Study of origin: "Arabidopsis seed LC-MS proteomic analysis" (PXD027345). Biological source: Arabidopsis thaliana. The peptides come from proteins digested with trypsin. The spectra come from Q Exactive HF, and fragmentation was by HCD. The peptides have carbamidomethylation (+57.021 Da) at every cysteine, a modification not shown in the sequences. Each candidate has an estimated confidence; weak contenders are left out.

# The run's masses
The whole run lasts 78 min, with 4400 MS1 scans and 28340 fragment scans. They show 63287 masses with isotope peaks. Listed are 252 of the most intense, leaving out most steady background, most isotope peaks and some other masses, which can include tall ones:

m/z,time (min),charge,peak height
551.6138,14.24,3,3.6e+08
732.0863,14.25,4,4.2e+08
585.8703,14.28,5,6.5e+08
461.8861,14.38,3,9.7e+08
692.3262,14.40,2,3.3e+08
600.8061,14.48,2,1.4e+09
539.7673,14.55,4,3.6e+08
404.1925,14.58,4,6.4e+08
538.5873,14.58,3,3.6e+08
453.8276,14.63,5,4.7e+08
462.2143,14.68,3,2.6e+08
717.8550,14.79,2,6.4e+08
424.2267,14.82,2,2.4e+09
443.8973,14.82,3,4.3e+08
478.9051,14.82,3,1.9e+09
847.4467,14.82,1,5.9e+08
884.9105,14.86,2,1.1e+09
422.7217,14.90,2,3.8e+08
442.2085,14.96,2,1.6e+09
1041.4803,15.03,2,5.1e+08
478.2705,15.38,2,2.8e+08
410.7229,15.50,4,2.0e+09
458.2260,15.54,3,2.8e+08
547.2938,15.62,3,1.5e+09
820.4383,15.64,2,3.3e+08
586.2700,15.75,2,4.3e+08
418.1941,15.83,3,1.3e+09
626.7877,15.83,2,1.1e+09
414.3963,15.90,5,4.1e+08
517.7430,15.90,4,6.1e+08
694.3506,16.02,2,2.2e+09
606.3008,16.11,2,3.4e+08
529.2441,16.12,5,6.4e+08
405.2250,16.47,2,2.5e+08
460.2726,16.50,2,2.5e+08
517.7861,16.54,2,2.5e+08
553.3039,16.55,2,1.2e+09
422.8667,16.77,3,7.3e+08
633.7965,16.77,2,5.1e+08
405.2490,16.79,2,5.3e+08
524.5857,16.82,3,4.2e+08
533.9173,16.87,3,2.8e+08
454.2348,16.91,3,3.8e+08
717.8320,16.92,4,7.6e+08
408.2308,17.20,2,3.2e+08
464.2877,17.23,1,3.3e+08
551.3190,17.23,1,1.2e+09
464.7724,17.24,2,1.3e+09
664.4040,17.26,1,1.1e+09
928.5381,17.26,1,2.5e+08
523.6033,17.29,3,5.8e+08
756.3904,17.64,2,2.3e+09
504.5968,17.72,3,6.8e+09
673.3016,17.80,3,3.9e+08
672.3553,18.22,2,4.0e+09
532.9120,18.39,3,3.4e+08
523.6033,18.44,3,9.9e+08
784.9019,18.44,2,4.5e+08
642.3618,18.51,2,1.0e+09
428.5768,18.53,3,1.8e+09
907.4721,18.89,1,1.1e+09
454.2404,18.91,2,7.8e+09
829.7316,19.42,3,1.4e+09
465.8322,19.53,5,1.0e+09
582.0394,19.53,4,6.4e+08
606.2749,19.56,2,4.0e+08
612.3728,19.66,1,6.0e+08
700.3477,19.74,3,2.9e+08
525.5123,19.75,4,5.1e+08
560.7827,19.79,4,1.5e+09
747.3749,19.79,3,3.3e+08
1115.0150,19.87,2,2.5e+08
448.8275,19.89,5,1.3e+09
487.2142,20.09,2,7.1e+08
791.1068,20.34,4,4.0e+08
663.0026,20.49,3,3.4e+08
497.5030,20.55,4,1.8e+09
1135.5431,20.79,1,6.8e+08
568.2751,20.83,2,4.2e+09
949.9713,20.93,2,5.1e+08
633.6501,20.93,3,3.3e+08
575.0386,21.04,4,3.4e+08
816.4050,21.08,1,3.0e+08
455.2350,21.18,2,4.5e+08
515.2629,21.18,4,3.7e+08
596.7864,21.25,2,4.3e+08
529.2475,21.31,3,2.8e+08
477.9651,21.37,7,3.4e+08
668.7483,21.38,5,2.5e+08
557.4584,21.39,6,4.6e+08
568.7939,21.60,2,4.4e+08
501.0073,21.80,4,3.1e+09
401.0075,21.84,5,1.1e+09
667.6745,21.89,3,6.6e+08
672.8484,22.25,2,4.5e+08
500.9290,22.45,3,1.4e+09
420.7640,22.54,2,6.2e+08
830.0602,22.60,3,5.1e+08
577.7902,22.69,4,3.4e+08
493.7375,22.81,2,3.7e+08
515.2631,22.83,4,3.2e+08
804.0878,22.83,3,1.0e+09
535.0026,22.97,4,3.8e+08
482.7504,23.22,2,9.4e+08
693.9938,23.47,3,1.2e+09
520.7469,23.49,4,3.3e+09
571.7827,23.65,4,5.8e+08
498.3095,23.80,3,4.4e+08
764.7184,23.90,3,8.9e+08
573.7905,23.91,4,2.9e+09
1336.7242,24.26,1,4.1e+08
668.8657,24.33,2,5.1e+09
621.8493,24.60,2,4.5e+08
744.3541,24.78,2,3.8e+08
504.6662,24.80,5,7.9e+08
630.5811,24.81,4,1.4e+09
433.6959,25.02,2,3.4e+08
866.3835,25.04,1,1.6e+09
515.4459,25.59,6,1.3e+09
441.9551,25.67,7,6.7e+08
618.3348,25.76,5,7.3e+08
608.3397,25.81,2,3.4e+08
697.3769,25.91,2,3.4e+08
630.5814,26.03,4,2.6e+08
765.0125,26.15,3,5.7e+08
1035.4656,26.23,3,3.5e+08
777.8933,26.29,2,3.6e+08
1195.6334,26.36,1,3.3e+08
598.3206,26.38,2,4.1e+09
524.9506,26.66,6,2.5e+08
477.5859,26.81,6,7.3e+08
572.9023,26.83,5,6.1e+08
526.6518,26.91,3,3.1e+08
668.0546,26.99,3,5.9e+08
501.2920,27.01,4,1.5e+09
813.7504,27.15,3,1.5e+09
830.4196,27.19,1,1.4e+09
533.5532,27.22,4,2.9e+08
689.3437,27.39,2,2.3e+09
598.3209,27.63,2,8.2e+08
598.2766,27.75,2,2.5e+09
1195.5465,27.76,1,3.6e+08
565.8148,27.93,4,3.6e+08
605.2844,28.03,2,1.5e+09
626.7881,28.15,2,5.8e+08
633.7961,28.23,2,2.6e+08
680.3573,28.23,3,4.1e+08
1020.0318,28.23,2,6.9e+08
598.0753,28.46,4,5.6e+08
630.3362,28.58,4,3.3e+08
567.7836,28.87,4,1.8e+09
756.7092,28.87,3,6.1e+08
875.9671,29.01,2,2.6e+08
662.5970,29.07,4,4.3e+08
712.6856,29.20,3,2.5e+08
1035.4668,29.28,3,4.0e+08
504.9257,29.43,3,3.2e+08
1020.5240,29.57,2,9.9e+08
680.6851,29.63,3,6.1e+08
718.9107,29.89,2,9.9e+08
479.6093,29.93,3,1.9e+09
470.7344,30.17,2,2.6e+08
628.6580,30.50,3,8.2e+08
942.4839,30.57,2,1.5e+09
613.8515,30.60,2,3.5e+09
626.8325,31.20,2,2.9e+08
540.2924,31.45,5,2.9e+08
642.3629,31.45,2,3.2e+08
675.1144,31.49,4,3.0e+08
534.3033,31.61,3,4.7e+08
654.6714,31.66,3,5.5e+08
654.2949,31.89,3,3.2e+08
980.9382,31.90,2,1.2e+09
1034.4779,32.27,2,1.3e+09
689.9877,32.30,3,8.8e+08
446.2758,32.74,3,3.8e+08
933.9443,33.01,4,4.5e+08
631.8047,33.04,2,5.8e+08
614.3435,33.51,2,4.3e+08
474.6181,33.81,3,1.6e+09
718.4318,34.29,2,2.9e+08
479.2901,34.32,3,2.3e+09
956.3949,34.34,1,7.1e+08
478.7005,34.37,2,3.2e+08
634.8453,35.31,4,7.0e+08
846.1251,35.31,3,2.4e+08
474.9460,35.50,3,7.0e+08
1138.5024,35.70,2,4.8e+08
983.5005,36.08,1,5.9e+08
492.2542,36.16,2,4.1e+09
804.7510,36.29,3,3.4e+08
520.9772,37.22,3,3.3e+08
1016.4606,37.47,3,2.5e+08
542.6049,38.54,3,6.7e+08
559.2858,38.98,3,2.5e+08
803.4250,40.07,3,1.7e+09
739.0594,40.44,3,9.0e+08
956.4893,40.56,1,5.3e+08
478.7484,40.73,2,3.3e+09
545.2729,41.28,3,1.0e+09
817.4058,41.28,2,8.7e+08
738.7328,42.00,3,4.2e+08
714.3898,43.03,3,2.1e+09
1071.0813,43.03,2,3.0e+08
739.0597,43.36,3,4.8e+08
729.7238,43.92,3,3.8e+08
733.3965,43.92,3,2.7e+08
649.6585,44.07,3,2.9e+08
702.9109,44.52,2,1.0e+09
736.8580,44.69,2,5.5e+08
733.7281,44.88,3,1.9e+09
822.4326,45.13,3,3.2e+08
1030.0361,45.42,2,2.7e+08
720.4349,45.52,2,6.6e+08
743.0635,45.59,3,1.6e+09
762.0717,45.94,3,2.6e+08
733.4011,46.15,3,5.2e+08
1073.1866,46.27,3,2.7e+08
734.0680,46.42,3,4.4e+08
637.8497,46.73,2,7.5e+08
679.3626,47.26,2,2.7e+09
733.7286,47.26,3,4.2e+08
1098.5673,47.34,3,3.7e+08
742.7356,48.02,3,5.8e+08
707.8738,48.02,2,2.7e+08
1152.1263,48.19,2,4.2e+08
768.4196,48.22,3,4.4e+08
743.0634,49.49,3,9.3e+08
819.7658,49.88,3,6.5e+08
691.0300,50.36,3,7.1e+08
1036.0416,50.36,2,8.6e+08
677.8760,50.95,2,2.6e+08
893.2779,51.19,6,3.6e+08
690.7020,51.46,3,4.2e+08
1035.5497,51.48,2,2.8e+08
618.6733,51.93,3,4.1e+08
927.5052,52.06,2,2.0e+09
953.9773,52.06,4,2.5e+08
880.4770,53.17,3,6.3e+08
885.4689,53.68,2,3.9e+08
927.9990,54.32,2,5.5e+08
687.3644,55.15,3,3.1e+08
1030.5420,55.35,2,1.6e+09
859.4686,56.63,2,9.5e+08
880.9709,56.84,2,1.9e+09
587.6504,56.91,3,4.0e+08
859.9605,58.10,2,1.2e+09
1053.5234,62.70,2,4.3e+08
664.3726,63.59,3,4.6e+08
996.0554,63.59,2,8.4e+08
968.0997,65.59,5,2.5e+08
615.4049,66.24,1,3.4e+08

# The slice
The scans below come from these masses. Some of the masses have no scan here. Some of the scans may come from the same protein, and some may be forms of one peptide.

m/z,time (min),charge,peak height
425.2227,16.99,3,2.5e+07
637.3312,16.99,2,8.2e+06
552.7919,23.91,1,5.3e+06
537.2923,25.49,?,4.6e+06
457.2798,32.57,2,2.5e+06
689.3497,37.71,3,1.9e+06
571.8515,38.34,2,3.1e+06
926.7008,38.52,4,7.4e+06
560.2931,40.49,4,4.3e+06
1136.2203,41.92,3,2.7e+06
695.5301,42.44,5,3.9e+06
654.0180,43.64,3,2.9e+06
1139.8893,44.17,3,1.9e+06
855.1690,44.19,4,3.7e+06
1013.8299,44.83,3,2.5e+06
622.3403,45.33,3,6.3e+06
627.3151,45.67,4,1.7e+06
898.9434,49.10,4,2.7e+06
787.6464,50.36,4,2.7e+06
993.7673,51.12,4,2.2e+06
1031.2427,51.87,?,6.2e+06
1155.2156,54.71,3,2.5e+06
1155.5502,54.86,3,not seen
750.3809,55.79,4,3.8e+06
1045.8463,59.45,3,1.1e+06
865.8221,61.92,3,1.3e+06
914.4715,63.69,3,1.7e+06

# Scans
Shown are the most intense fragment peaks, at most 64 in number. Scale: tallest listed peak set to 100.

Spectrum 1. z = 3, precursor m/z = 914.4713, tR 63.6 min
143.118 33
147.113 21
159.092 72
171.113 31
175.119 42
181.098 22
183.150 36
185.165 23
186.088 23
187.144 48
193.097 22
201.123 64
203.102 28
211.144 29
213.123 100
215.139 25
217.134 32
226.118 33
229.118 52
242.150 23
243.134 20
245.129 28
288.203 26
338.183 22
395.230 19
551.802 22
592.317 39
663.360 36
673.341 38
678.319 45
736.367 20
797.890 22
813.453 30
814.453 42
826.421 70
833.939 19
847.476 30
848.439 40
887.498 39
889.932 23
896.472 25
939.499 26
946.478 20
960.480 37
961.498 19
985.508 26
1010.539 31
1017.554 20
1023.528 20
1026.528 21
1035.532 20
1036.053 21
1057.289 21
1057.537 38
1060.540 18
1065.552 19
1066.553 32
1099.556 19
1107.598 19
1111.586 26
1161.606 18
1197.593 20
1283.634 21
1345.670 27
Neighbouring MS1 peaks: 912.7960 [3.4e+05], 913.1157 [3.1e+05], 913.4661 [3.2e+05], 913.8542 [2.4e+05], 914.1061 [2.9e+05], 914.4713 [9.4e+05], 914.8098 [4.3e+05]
Top hit: no confident match

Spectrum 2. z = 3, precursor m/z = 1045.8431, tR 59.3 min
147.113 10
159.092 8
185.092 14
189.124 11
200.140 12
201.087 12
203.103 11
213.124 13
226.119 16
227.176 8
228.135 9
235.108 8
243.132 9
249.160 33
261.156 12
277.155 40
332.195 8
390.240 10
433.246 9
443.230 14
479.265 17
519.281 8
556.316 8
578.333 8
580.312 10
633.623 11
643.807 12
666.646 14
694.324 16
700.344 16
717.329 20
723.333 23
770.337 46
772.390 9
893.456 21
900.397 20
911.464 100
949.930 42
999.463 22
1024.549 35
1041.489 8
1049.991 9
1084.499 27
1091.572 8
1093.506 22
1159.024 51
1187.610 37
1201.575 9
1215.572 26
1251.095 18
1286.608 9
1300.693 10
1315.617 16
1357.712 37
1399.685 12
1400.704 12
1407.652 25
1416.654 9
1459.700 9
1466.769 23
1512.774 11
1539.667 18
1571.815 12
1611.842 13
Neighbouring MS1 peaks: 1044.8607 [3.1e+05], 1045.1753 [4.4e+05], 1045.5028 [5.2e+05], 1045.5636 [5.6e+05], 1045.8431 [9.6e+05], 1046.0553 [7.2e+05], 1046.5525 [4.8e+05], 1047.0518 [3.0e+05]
Top hit: GYFEDRRPASNMDPYVVTSMIAETTILG isolated at M+2 (0.90)
Explained peaks:
189.124	y2+
770.337	b13++
900.397	b15++
949.930	b16++
999.463	b17++
1049.991	b18++
1084.499	b19-H2O++
1093.506	b19++
1159.024	b20++
1215.572	b21++
1251.095	b22++
1315.617	b23++
1407.652	b25-H2O++
1416.654	b25++
1539.667	b13+

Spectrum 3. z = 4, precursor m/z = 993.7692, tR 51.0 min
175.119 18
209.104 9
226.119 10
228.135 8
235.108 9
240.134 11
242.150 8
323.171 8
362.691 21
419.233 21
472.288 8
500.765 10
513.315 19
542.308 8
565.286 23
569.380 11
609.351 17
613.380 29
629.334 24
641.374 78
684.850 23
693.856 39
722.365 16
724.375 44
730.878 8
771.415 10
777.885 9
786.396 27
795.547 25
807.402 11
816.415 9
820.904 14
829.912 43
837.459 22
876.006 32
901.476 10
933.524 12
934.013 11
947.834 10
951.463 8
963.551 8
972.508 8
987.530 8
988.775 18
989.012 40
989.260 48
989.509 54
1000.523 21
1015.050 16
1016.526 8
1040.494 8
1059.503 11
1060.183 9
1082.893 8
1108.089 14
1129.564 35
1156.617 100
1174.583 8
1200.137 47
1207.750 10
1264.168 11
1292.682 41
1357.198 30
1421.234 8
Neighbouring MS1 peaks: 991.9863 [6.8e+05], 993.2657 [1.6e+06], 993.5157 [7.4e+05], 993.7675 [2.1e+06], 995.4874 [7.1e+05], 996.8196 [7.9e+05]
Top hit: RTTLHDLYEKEGQSPWYDNLCRPVTDLLPLIAR isolated at M+2 (0.99)
Explained peaks:
175.119	y1+
228.135	b4-NH3++
362.691	b6++
419.233	b7++
472.288	b4+
500.765	b8++
565.286	b9++
569.380	y5+
609.351	b5+
629.334	b10++
684.850	b11-H2O++
693.856	b11++
722.365	b12++
724.375	b6+
771.415	y19+++
777.885	b13-NH3++
786.396	b13++
795.547	y7+
820.904	b14-H2O++
829.912	b14++
837.459	b7+
876.006	y15++
933.524	y16++
947.834	y24+++
989.012	p-NH3++++
989.260	p-NH3++++ M+1
989.509	p-NH3++++ M+2
1000.523	b8+
1015.050	y17++
1082.893	y27+++
1108.089	y18++
1129.564	b9+
1156.617	y19++
1200.137	y20++
1207.750	y11+
1264.168	y21++
1292.682	y22++
1357.198	y23++
1421.234	y24++

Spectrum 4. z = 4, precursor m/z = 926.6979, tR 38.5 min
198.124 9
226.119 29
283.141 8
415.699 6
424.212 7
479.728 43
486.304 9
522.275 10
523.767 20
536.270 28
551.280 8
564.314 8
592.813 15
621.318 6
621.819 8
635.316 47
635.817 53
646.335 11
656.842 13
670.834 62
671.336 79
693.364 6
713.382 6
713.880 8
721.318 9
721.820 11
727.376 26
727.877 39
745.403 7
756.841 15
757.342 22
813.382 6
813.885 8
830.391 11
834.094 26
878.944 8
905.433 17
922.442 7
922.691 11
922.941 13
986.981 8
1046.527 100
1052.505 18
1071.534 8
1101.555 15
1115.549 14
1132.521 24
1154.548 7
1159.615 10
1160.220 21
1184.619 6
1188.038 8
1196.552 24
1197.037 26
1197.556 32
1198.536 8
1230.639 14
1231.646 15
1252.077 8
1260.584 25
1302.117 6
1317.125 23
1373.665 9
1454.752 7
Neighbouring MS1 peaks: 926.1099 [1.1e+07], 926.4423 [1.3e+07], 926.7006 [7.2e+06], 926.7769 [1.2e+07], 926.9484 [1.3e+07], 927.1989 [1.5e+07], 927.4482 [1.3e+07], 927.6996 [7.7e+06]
Top hit: IGDTAGTIDNIIQCKLYRPGSGGMSNEMYN(deam)TVAR (0.25); IGDTAGTIDNIIQCKLYRPGSGGMSN(deam)EMYNTVAR (0.20); none of these (0.55)
Same sequence; the site is what is uncertain.
Explained peaks, assuming the first:
922.442	p-NH3++++
922.691	p-NH3++++ M+1
922.941	p-NH3++++ M+2
1071.534	b11+
1184.619	b12+
1188.038	y21-NH3++
1196.552	y21++
1197.556	y33+++
1252.077	y22-NH3++
1260.584	y22++
1317.125	y23++
1373.665	y24++

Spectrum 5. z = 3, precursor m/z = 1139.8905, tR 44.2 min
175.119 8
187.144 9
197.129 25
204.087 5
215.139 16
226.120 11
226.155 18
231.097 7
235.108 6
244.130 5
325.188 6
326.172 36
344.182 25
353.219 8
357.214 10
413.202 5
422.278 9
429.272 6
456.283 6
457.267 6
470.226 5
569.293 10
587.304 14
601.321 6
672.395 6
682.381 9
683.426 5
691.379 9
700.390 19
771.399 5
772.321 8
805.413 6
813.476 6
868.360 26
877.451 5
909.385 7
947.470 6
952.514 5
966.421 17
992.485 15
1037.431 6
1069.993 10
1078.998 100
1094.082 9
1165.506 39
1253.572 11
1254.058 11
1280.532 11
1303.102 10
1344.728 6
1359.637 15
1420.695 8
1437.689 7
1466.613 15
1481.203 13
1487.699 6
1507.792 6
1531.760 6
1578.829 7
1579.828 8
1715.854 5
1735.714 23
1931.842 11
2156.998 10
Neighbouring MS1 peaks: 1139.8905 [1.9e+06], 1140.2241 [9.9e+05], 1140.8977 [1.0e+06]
Top hit: ITEISGVIVSFDPKPVPGDWN(deam)GAGAHCNYSTK (0.99)
Explained peaks:
187.144	a2+
197.129	b2-H2O+
215.139	b2+
226.120	SGV-H2O internal
226.155	PK internal
231.097	TE internal
235.108	SF internal
244.130	SGV internal
326.172	b3-H2O+
344.182	b3+
357.214	ISGV internal
422.278	PKPV internal
429.272	a4+
457.267	b4+
601.321	b6+
672.395	a7+
682.381	b7-H2O+
700.390	b7+
813.476	b8+
868.360	y16++
909.385	y7+
966.421	y18++
1069.993	y20-H2O++
1078.998	y20++
1165.506	y11+
1253.572	y23++
1280.532	y12+
1303.102	y24++
1359.637	y25++
1437.689	y27++
1466.613	y13+
1481.203	y28++
1735.714	y16+
1931.842	y18+
2156.998	y20+

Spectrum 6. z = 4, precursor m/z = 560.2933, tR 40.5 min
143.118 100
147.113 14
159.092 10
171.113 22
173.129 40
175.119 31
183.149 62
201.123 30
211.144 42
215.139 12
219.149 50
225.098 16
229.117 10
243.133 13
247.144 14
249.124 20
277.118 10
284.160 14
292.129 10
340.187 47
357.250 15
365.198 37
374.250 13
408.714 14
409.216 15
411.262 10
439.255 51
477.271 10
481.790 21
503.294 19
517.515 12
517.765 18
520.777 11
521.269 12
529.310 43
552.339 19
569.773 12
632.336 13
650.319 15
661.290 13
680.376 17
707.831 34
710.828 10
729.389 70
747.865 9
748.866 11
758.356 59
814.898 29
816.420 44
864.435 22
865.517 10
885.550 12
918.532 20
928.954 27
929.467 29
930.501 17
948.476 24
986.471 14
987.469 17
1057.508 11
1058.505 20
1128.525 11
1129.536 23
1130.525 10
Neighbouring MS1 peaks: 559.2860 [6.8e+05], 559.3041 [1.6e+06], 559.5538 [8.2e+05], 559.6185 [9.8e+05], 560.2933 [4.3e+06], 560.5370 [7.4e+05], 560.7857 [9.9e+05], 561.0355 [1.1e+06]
Top hit: none found

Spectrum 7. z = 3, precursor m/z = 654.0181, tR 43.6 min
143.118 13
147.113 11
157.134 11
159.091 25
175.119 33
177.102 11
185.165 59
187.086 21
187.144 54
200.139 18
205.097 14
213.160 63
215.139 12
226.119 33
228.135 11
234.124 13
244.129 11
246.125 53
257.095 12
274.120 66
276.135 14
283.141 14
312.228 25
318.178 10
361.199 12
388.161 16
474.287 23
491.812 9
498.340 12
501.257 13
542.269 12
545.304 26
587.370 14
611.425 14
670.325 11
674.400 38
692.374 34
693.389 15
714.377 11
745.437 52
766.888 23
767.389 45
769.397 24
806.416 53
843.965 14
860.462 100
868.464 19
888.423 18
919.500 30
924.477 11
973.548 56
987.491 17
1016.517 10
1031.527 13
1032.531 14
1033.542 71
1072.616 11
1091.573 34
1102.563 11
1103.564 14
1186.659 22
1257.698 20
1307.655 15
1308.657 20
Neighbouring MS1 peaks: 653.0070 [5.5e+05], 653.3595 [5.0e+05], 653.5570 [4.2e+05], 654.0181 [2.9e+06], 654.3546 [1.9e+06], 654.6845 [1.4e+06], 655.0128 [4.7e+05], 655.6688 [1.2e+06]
Top hit: LCSVDKANVLDASILWR (0.99)
Explained peaks:
159.091	W immonium
175.119	y1+
246.125	a2+
274.120	b2+
361.199	y2+
474.287	y3+
587.370	y4+
674.400	y5+
745.437	y6+
843.965	y15++
860.462	y7+
888.423	b8+
973.548	y8+
987.491	b9+
1072.616	y9+
1186.659	y10+
1257.698	y11+

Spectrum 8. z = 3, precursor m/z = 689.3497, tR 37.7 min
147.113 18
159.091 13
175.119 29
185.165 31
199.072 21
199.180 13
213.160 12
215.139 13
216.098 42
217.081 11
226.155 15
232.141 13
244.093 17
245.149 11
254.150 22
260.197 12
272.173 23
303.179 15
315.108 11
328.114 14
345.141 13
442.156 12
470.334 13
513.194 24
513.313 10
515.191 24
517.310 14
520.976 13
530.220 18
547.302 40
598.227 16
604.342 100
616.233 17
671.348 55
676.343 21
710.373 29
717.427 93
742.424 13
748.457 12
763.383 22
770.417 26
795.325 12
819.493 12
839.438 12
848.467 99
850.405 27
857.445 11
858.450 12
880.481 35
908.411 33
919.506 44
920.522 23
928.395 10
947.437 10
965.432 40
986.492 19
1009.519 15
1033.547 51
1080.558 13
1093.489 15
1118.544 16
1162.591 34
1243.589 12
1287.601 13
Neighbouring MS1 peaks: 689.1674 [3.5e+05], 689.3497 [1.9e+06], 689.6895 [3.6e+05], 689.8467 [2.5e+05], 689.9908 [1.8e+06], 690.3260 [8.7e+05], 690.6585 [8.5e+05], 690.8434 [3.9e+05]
Top hit: RTIDANVSEAEGIYSALEK (0.98)
Explained peaks:
147.113	y1+
671.348	b6+
710.373	y6+
742.424	a7+
770.417	b7+
839.438	b8-H2O+
857.445	b8+
858.450	b8+ M+1
880.481	y8+
986.492	b9+
1009.519	y9+
1080.558	y10+
1243.589	b12+
Further peaks fit a co-eluting peptide: VIPGCAETFQDSSEFQPR/3 at m/z 689.99, with y1+ 175.119, b2+ 213.160, y2+ 272.173, y4+ 547.302, y5+ 676.343, y7+ 850.405, y8+ 965.432, y9+ 1093.489

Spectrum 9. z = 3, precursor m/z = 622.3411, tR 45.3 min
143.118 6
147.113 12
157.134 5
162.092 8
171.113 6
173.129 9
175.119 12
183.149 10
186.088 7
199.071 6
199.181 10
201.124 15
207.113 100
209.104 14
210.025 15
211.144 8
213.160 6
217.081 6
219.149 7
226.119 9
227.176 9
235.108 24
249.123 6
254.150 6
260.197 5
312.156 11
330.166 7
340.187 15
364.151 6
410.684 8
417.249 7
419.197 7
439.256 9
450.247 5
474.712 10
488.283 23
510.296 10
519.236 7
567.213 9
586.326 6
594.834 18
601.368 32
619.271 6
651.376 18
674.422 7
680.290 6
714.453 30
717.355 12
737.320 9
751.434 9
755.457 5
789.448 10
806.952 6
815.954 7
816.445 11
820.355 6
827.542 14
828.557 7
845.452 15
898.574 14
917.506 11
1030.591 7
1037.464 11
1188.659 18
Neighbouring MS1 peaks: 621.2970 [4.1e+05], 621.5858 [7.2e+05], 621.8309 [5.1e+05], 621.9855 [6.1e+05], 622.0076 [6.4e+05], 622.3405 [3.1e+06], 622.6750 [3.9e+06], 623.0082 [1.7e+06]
Top hit: SFESLLGTLQDKANTLK (0.99)
Explained peaks:
147.113	y1+
207.113	a2+
235.108	b2+
260.197	y2+
312.156	ESL-H2O internal
330.166	ESL internal
364.151	b3+
450.247	y8-H2O++
586.326	y11-NH3++
594.834	y11++
651.376	y12++
674.422	y6+
751.434	y14++
789.448	y7+
806.952	y15-H2O++
815.954	y15++
917.506	y8+
1030.591	y9+
1188.659	y11+

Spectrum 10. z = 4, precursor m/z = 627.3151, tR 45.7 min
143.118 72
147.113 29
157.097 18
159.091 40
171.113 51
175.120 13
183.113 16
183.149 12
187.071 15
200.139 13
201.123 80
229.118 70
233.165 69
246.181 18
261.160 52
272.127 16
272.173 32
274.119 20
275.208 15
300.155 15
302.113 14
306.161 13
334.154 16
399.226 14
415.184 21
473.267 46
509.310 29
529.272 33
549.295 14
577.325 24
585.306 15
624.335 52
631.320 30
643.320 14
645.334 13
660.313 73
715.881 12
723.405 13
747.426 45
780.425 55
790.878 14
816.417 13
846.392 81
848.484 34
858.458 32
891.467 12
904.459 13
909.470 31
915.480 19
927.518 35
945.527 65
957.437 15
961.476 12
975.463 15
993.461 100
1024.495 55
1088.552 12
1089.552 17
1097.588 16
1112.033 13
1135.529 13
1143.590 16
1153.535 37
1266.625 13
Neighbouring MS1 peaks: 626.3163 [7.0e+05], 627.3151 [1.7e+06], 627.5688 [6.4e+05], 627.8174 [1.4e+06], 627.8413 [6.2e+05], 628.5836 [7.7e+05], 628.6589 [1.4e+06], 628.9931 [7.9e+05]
Top hit: LGIDWNKVGEQLEDEGVDSFKK (0.90)
Explained peaks:
143.118	a2+
147.113	y1+
159.091	W immonium
171.113	b2+
272.127	GVD internal
275.208	y2+
399.226	b4+
509.310	y4+
585.306	b5+
624.335	y5+
723.405	y6+
780.425	y7+
790.878	y14++
904.459	y16++
909.470	y8+
961.476	y17++
1024.495	y9+
1112.033	y19++
1135.529	y10-H2O+
1153.535	y10+
1266.625	y11+

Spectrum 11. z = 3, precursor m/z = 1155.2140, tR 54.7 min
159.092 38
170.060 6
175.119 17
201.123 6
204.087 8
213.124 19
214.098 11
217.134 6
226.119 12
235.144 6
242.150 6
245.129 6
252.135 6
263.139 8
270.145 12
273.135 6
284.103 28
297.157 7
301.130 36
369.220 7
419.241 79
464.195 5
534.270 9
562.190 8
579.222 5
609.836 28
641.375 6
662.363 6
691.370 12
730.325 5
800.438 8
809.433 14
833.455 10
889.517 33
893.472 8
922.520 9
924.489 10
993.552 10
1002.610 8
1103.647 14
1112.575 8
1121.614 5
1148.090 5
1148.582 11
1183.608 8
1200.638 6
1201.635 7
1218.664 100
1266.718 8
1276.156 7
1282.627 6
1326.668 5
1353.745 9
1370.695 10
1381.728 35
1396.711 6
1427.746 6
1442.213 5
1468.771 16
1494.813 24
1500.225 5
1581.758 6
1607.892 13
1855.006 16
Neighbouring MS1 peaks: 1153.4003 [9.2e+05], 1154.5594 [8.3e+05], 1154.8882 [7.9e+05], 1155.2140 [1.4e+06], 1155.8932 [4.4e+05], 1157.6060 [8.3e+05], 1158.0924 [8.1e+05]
Top hit: WNYDGSSTGQAAGEDSEVILYPQAIFKDPFR isolated at M+2 (0.95)
Explained peaks:
159.092	W immonium
175.119	y1+
217.134	PF-CO internal
226.119	PQ internal
245.129	PF internal
273.135	a2+
284.103	b2-NH3+
297.157	PQA internal
301.130	b2+
419.241	y3+
464.195	b3+
534.270	y4+
562.190	b4-NH3+
579.222	b4+
609.836	y10++
662.363	y5+
691.370	y11++
809.433	y6+
922.520	y7+
993.552	y8+
1112.575	y19++
1121.614	y9+
1148.090	y20++
1148.582	y20++ M+1
1183.608	y21++
1201.635	y10-NH3+
1218.664	y10+
1276.156	y23++
1326.668	y24++
1381.728	y11+
1442.213	y27++
1494.813	y12+
1607.892	y13+

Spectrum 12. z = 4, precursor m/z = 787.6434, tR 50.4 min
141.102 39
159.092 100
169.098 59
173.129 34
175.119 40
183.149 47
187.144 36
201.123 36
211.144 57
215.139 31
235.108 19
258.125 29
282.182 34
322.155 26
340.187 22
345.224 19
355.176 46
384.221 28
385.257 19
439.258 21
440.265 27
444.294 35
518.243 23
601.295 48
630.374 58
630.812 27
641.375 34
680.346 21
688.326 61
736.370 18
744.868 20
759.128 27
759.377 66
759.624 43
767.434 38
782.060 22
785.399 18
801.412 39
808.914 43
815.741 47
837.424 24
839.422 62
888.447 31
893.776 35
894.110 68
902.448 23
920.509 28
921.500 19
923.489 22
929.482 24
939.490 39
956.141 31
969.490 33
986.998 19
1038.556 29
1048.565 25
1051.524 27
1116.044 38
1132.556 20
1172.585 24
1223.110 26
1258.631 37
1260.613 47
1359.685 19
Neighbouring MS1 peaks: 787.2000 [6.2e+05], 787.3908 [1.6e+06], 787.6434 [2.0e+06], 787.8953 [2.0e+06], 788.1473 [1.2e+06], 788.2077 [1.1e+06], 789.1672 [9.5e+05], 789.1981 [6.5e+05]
Top hit: IPAWYATLEEDQLKEVGAYSDHWVVAR isolated at M+1 (0.90)
Explained peaks:
141.102	PA-CO internal
159.092	W immonium
169.098	PA internal
175.119	y1+
183.149	a2+
187.144	TL-CO internal
211.144	b2+
215.139	TL internal
235.108	YA internal
258.125	AW internal
282.182	b3+
345.224	y3+
355.176	PAW internal
384.221	y6++
444.294	y4+
518.243	PAWY internal
630.374	y5+
630.812	y11++
680.346	y12++
744.868	y13++
759.128	y26++++
759.377	y26++++ M+1
759.624	y26++++ M+2
767.434	y6+
782.060	y20+++
785.399	b7-H2O+
808.914	y14++
815.741	y21+++
839.422	y22+++
893.776	y23+++
894.110	y23+++ M+1
929.482	y16++
969.490	y8+
986.998	y17++
1051.524	y18++
1116.044	y19++
1132.556	y9+
1172.585	y20++
1223.110	y21++
1258.631	y22++
1260.613	y11+
1359.685	y12+

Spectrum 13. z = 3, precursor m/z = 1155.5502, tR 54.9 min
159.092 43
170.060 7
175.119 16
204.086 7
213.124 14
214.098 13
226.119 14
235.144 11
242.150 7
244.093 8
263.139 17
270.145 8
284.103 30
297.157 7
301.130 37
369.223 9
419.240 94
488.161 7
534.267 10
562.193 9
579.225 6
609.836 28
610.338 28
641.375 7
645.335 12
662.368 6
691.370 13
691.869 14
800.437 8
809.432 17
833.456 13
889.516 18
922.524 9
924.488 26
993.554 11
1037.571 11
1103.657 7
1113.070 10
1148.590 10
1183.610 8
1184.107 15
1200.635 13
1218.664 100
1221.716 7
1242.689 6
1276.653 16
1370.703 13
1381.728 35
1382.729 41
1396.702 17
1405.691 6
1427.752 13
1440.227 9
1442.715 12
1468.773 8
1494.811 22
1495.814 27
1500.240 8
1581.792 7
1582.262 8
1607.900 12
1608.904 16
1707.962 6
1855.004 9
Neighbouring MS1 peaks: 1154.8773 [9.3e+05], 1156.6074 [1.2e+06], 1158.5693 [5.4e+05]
Top hit: WNYDGSSTGQ(deam)AAGEDSEVILYPQAIFKDPFR isolated at M+2 (0.85); none of these (0.15)
Explained peaks:
159.092	W immonium
175.119	y1+
226.119	PQ internal
284.103	b2-NH3+
297.157	PQA internal
301.130	b2+
419.240	y3+
534.267	y4+
562.193	b4-NH3+
579.225	b4+
609.836	y10++
610.338	y10++ M+1
645.335	y5-NH3+
662.368	y5+
691.370	y11++
691.869	y11++ M+1
809.432	y6+
922.524	y7+
993.554	y8+
1183.610	y21++
1184.107	y21++ M+1
1218.664	y10+
1276.653	y23++
1381.728	y11+
1382.729	y11+ M+1
1405.691	y26-NH3++
1442.715	y27++
1494.811	y12+
1495.814	y12+ M+1
1500.240	y28++
1607.900	y13+
1608.904	y13+ M+1

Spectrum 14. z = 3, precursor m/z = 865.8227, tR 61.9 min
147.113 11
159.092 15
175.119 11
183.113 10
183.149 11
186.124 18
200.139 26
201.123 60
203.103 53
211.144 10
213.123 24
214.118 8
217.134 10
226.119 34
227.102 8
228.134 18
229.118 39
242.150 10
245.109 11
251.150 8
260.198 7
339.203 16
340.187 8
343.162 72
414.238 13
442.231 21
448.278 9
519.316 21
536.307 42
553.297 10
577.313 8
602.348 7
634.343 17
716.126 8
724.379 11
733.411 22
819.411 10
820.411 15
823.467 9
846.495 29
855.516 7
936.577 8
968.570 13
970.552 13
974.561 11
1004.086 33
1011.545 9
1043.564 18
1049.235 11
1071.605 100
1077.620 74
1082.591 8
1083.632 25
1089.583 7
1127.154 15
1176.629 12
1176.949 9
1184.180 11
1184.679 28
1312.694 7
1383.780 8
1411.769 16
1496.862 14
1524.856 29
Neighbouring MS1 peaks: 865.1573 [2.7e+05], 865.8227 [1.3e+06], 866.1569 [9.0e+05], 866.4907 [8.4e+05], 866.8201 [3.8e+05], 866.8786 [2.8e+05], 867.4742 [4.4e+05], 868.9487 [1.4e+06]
Top hit: DLNVFANLRPATVLPQLVDASTLK (0.99)
Explained peaks:
147.113	y1+
183.149	LP-CO internal
186.124	NV-CO internal
200.139	LN-CO internal
201.123	a2+
211.144	LP internal
214.118	NV internal
226.119	PQ internal
228.134	LN internal
229.118	b2+
242.150	QL internal
260.198	y2+
339.203	LPQ internal
343.162	b3+
414.238	a4+
442.231	b4+
448.278	y4+
519.316	y5+
536.307	y10++
553.297	PQLVD internal
634.343	y6+
733.411	y7+
846.495	y8+
968.570	y18++
974.561	y9+
1004.086	y19++
1043.564	b9+
1071.605	y10+
1077.620	y20++
1127.154	y21++
1184.180	y22++
1184.679	y22++ M+1
1312.694	b12+
1383.780	a13+
1411.769	b13+
1496.862	a14+
1524.856	b14+

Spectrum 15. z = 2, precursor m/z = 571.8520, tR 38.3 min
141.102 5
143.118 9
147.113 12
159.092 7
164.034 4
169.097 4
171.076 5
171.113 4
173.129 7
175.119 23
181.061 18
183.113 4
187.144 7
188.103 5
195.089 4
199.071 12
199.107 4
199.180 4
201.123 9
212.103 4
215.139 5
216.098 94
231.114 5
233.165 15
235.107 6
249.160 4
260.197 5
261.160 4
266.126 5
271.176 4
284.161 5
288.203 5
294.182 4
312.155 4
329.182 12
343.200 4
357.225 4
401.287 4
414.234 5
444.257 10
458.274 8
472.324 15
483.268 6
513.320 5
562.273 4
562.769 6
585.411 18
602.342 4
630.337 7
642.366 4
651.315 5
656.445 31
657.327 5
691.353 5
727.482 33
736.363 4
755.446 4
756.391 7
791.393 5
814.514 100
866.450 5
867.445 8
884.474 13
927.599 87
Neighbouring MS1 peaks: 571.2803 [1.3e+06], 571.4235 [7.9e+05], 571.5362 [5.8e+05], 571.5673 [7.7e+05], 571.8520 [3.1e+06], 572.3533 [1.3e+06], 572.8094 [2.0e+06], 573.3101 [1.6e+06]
Top hit: SQLSAAIAIIR (0.50); SQLSAALAIIR (0.50)
Leucine and isoleucine cannot be told apart here.
Explained peaks, assuming the first:
173.129	LS-CO internal
175.119	y1+
183.113	LS-H2O internal
188.103	a2+
199.071	b2-NH3+
201.123	LS internal
216.098	b2+
271.176	y2-NH3+
288.203	y2+
312.155	b3-NH3+
329.182	b3+
343.200	LSAA internal
401.287	y3+
472.324	y4+
585.411	y5+
656.445	y6+
727.482	y7+
814.514	y8+
927.599	y9+

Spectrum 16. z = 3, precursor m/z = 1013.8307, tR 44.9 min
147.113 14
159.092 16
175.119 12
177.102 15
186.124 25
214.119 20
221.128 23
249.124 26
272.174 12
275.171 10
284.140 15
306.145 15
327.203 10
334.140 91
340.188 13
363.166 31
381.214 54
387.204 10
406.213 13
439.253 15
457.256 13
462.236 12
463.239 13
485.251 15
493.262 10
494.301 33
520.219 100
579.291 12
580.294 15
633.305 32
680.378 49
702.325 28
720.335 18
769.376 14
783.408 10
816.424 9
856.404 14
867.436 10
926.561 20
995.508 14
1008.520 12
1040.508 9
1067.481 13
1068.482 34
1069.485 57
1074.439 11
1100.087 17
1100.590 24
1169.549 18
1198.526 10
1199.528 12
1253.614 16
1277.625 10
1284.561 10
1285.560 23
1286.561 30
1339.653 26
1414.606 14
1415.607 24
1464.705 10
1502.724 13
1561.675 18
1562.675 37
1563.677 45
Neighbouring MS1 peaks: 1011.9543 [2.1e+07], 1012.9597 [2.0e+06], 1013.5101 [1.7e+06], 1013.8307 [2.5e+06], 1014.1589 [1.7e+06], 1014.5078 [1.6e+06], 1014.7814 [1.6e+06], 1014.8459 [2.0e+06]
Top hit: IFSHPDVAKEEPWYGIEQEYTLMQK isolated at M+1 (0.90)
Explained peaks:
147.113	y1+
159.092	W immonium
275.171	y2+
406.213	y3+
457.256	a4+
485.251	b4+
633.305	y10-NH3++
783.408	y6+
867.436	b8+
1040.508	y8+
1169.549	y9+
1253.614	b11+
1277.625	y21++
1339.653	y11+
1502.724	y12+

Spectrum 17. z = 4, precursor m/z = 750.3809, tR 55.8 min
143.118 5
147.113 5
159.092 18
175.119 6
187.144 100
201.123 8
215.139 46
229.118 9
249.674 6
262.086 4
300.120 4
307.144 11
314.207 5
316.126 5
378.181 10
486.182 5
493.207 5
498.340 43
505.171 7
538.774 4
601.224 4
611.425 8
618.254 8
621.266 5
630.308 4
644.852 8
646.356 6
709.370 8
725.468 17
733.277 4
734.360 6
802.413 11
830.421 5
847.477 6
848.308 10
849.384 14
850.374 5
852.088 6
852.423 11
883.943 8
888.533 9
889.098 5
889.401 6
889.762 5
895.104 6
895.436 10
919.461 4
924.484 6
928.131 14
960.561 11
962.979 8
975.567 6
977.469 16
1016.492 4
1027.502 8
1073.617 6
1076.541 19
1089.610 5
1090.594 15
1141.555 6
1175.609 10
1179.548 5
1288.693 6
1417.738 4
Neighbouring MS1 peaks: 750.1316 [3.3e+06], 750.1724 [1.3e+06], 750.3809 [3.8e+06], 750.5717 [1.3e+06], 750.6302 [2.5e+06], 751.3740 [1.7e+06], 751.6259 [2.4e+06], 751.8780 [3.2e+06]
Top hit: TLVESGKDIESAYWELVVKDIQDACK isolated at M+2 (0.99)
Explained peaks:
147.113	y1+
159.092	W immonium
187.144	a2+
201.123	VE-CO internal
215.139	b2+
229.118	VE internal
307.144	y2+
314.207	b3+
378.181	y3+
493.207	y4+
538.774	y9++
621.266	y5+
644.852	y11++
709.370	y12++
802.413	y13++
830.421	b8+
849.384	y7+
852.088	y22+++
852.423	y22+++ M+1
883.943	y14++
895.104	y23+++
895.436	y23+++ M+1
919.461	y15++
928.131	y24+++
962.979	y16++
977.469	y8+
1027.502	y17++
1076.541	y9+
1141.555	y19++
1175.609	y10+
1288.693	y11+
1417.738	y12+

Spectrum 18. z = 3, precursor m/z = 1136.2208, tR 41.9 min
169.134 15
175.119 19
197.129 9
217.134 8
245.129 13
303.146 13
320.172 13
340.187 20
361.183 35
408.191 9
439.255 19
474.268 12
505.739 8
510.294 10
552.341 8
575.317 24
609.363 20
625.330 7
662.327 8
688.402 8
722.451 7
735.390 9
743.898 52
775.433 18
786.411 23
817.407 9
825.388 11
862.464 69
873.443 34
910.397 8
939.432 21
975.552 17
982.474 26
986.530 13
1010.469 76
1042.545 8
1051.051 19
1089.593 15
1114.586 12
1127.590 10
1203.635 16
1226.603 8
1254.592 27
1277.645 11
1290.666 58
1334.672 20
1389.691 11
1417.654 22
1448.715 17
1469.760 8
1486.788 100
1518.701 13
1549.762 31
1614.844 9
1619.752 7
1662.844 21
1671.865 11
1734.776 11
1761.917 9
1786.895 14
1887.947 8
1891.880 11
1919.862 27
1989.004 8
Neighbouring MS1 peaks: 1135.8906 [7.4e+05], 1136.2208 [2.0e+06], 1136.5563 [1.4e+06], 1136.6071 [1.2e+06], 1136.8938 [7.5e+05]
Top hit: YRPSSAYNAPFYTTN(deam)GGAPVSNNISSLTIGER isolated at M+1 (0.90)
Explained peaks:
169.134	PV-CO internal
175.119	y1+
197.129	PV internal
217.134	PF-CO internal
245.129	PF internal
303.146	b2-NH3+
320.172	b2+
361.183	y3+
408.191	PFY internal
474.268	y4+
505.739	b9++
575.317	y5+
625.330	PVSNNI internal
662.327	b6+
688.402	y6+
735.390	y14-NH3++
743.898	y14++
775.433	y7+
825.388	b7+
862.464	y8+
939.432	b8+
975.552	y9+
982.474	a9+
1010.469	b9+
1089.593	y10+
1203.635	y11+
1226.603	a11+
1254.592	b11+
1290.666	y12+
1417.654	b12+
1469.760	y14-NH3+
1486.788	y14+
1518.701	b13+
1614.844	y16+
1619.752	b14+
1671.865	y17+
1734.776	b15+
1786.895	y18+
1887.947	y19+
1919.862	b18+
1989.004	y20+

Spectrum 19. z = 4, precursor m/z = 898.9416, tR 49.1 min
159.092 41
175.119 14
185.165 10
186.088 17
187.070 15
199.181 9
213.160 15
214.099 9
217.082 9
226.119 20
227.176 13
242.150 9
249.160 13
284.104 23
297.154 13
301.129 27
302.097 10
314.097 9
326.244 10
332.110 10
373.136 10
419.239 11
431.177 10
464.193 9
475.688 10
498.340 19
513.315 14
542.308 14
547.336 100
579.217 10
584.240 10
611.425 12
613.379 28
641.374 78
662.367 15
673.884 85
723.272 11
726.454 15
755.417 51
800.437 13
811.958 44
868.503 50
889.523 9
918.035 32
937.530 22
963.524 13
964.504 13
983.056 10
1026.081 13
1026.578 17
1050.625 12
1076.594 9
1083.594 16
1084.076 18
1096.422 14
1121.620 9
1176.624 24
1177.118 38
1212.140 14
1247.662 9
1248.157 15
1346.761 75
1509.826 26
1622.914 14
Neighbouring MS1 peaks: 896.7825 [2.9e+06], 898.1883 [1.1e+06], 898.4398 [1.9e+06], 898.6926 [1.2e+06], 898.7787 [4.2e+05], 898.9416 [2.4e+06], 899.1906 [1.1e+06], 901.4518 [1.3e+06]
Top hit: WNYDGSSTGQAAGEDSEVILYPQAIFKDPFRK isolated at M+3 (0.98)
Explained peaks:
159.092	W immonium
185.165	VI-CO internal
186.088	GQ internal
187.070	GE internal
199.181	IL-CO internal
213.160	VI internal
217.082	SE internal
226.119	PQ internal
227.176	IL internal
284.104	b2-NH3+
297.154	PQA internal
301.129	b2+
302.097	GED internal
314.097	EDS-H2O internal
326.244	VIL internal
332.110	EDS internal
373.136	AGED internal
431.177	DSEV internal
464.193	b3+
547.336	y4+
579.217	b4+
662.367	y5+
673.884	y11++
723.272	b6+
755.417	y12++
811.958	y13++
868.503	y14++
918.035	y15++
937.530	y7+
1026.081	y17++
1026.578	y17++ M+1
1050.625	y8+
1083.594	y18++
1096.422	b10+
1176.624	y20++
1177.118	y20++ M+1
1212.140	y21++
1247.662	y22++
1248.157	y22++ M+1
1346.761	y11+
1509.826	y12+
1622.914	y13+

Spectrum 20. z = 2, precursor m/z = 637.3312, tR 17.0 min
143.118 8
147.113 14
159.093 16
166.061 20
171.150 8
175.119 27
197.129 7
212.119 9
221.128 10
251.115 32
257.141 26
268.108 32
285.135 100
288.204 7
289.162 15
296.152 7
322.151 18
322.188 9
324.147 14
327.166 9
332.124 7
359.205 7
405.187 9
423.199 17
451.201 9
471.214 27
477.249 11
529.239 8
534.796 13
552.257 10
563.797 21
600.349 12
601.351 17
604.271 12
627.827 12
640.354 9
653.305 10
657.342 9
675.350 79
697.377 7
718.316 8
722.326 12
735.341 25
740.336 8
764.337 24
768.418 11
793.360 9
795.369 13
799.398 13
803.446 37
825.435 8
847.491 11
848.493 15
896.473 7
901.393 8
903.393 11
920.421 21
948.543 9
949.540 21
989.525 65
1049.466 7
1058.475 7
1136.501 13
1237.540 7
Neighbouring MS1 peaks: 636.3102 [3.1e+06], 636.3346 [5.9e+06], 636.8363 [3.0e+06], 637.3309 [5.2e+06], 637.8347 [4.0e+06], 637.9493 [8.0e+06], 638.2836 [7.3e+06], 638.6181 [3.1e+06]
Top hit: FHWKPTCGIK (0.99)
Explained peaks:
147.113	y1+
159.093	W immonium
257.141	a2+
285.135	b2+
471.214	b3+
477.249	y4+
563.797	y9++
657.342	y6-H2O+
675.350	y6+
803.446	y7+
989.525	y8+

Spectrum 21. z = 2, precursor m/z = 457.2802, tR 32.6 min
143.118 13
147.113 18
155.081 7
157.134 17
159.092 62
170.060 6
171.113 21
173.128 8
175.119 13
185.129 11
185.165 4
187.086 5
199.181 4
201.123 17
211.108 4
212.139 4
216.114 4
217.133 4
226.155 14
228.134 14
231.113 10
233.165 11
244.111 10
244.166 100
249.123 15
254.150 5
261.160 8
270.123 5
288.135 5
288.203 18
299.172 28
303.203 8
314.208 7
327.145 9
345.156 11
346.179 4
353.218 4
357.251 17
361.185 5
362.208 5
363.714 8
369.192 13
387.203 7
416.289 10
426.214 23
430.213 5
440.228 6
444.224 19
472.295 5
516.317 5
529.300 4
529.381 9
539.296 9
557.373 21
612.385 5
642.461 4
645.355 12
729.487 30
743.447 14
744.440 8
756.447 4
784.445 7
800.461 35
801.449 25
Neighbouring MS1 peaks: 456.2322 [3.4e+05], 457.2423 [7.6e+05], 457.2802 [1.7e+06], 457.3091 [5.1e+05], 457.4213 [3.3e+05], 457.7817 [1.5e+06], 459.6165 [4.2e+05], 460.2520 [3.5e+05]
Top hit: LGWTVIPK (0.99)
Explained peaks:
143.118	a2+
147.113	y1+
159.092	W immonium
171.113	b2+
226.155	y2-H2O+
244.166	y2+
314.208	TVI internal
327.145	GWT-H2O internal
345.156	GWT internal
357.251	y3+
363.714	y6-NH3++
369.192	WTV-H2O internal
387.203	WTV internal
440.228	b4-H2O+
444.224	GWTV internal
539.296	b5-H2O+
743.447	y6+
800.461	y7+

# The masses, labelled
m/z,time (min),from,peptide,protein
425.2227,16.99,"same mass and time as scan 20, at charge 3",FHWKPTCGIK,CAT3 (or a close relative)
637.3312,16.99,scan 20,FHWKPTCGIK,CAT3 (or a close relative)
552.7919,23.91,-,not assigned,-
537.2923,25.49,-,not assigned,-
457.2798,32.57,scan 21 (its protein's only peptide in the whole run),LGWTVIPK,DAP (rests on one peptide)
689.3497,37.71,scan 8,RTIDANVSEAEGIYSALEK,Transaldolase (A0A654G0W2)
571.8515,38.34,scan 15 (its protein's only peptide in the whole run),SQLSAAIAIIR (I or L uncertain),GULLO2 (or a close relative) (rests on one peptide)
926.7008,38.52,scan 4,IGDTAGTIDNIIQCKLYRPGSGGMSNEMYN(deam)TVAR (only a guess),"a variant or close relative of ACLB-1, if the peptide is right"
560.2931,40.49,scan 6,not assigned,-
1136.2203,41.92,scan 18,YRPSSAYNAPFYTTN(deam)GGAPVSNNISSLTIGER isolated at M+1,CAT3
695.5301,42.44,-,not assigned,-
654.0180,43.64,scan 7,LCSVDKANVLDASILWR,IMDH3 (or a close relative)
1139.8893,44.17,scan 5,ITEISGVIVSFDPKPVPGDWN(deam)GAGAHCNYSTK,GLN1-3
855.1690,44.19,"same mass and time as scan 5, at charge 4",ITEISGVIVSFDPKPVPGDWN(deam)GAGAHCNYSTK,GLN1-3
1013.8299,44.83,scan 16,IFSHPDVAKEEPWYGIEQEYTLMQK isolated at M+1,GLN1-3
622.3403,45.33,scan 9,SFESLLGTLQDKANTLK,Transaldolase (A0A654G0W2)
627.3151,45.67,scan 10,LGIDWNKVGEQLEDEGVDSFKK,Transaldolase (A0A654G0W2)
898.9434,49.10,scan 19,WNYDGSSTGQAAGEDSEVILYPQAIFKDPFRK isolated at M+3,GLN1-3
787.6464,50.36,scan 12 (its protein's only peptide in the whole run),IPAWYATLEEDQLKEVGAYSDHWVVAR isolated at M+1,TWN2 (rests on one peptide)
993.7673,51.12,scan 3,RTTLHDLYEKEGQSPWYDNLCRPVTDLLPLIAR isolated at M+2,Transaldolase (A0A654G0W2)
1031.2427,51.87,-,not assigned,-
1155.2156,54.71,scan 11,WNYDGSSTGQAAGEDSEVILYPQAIFKDPFR isolated at M+2,GLN1-3
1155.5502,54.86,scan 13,WNYDGSSTGQ(deam)AAGEDSEVILYPQAIFKDPFR isolated at M+2,GLN1-3
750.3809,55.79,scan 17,TLVESGKDIESAYWELVVKDIQDACK isolated at M+2,Transaldolase (A0A654G0W2)
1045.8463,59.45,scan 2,GYFEDRRPASNMDPYVVTSMIAETTILG isolated at M+2,GLN1-3
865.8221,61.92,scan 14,DLNVFANLRPATVLPQLVDASTLK,IMDH3
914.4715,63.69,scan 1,not assigned,-

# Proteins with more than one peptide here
- Scans 2, 5, 11, 13, 16 and 19: 5 peptides of Glutamine synthetase cytosolic isozyme 1-3 (GLN1-3, Q9LVI8). These scans cover residues 53-84, 113-137, 224-255 and 327-354 of its 354 residues.
- Scans 3, 8, 9, 10 and 17: 5 peptides of Transaldolase (AN1_LOCUS22108, A0A654G0W2). These scans cover residues 74-106, 134-159 and 377-434 of its 438 residues.
- Scans 7 and 14: 2 peptides of 3-isopropylmalate dehydrogenase 3, chloroplastic (IMDH3, Q9SA14). These scans cover residues 139-162 and 228-244 of its 404 residues. 1 of the peptides could also come from a close relative.
- Scans 18 and 20: 2 peptides of Catalase-3 (CAT3, Q42547). These scans cover residues 6-37 and 224-233 of its 492 residues. 1 of the peptides could also come from a close relative.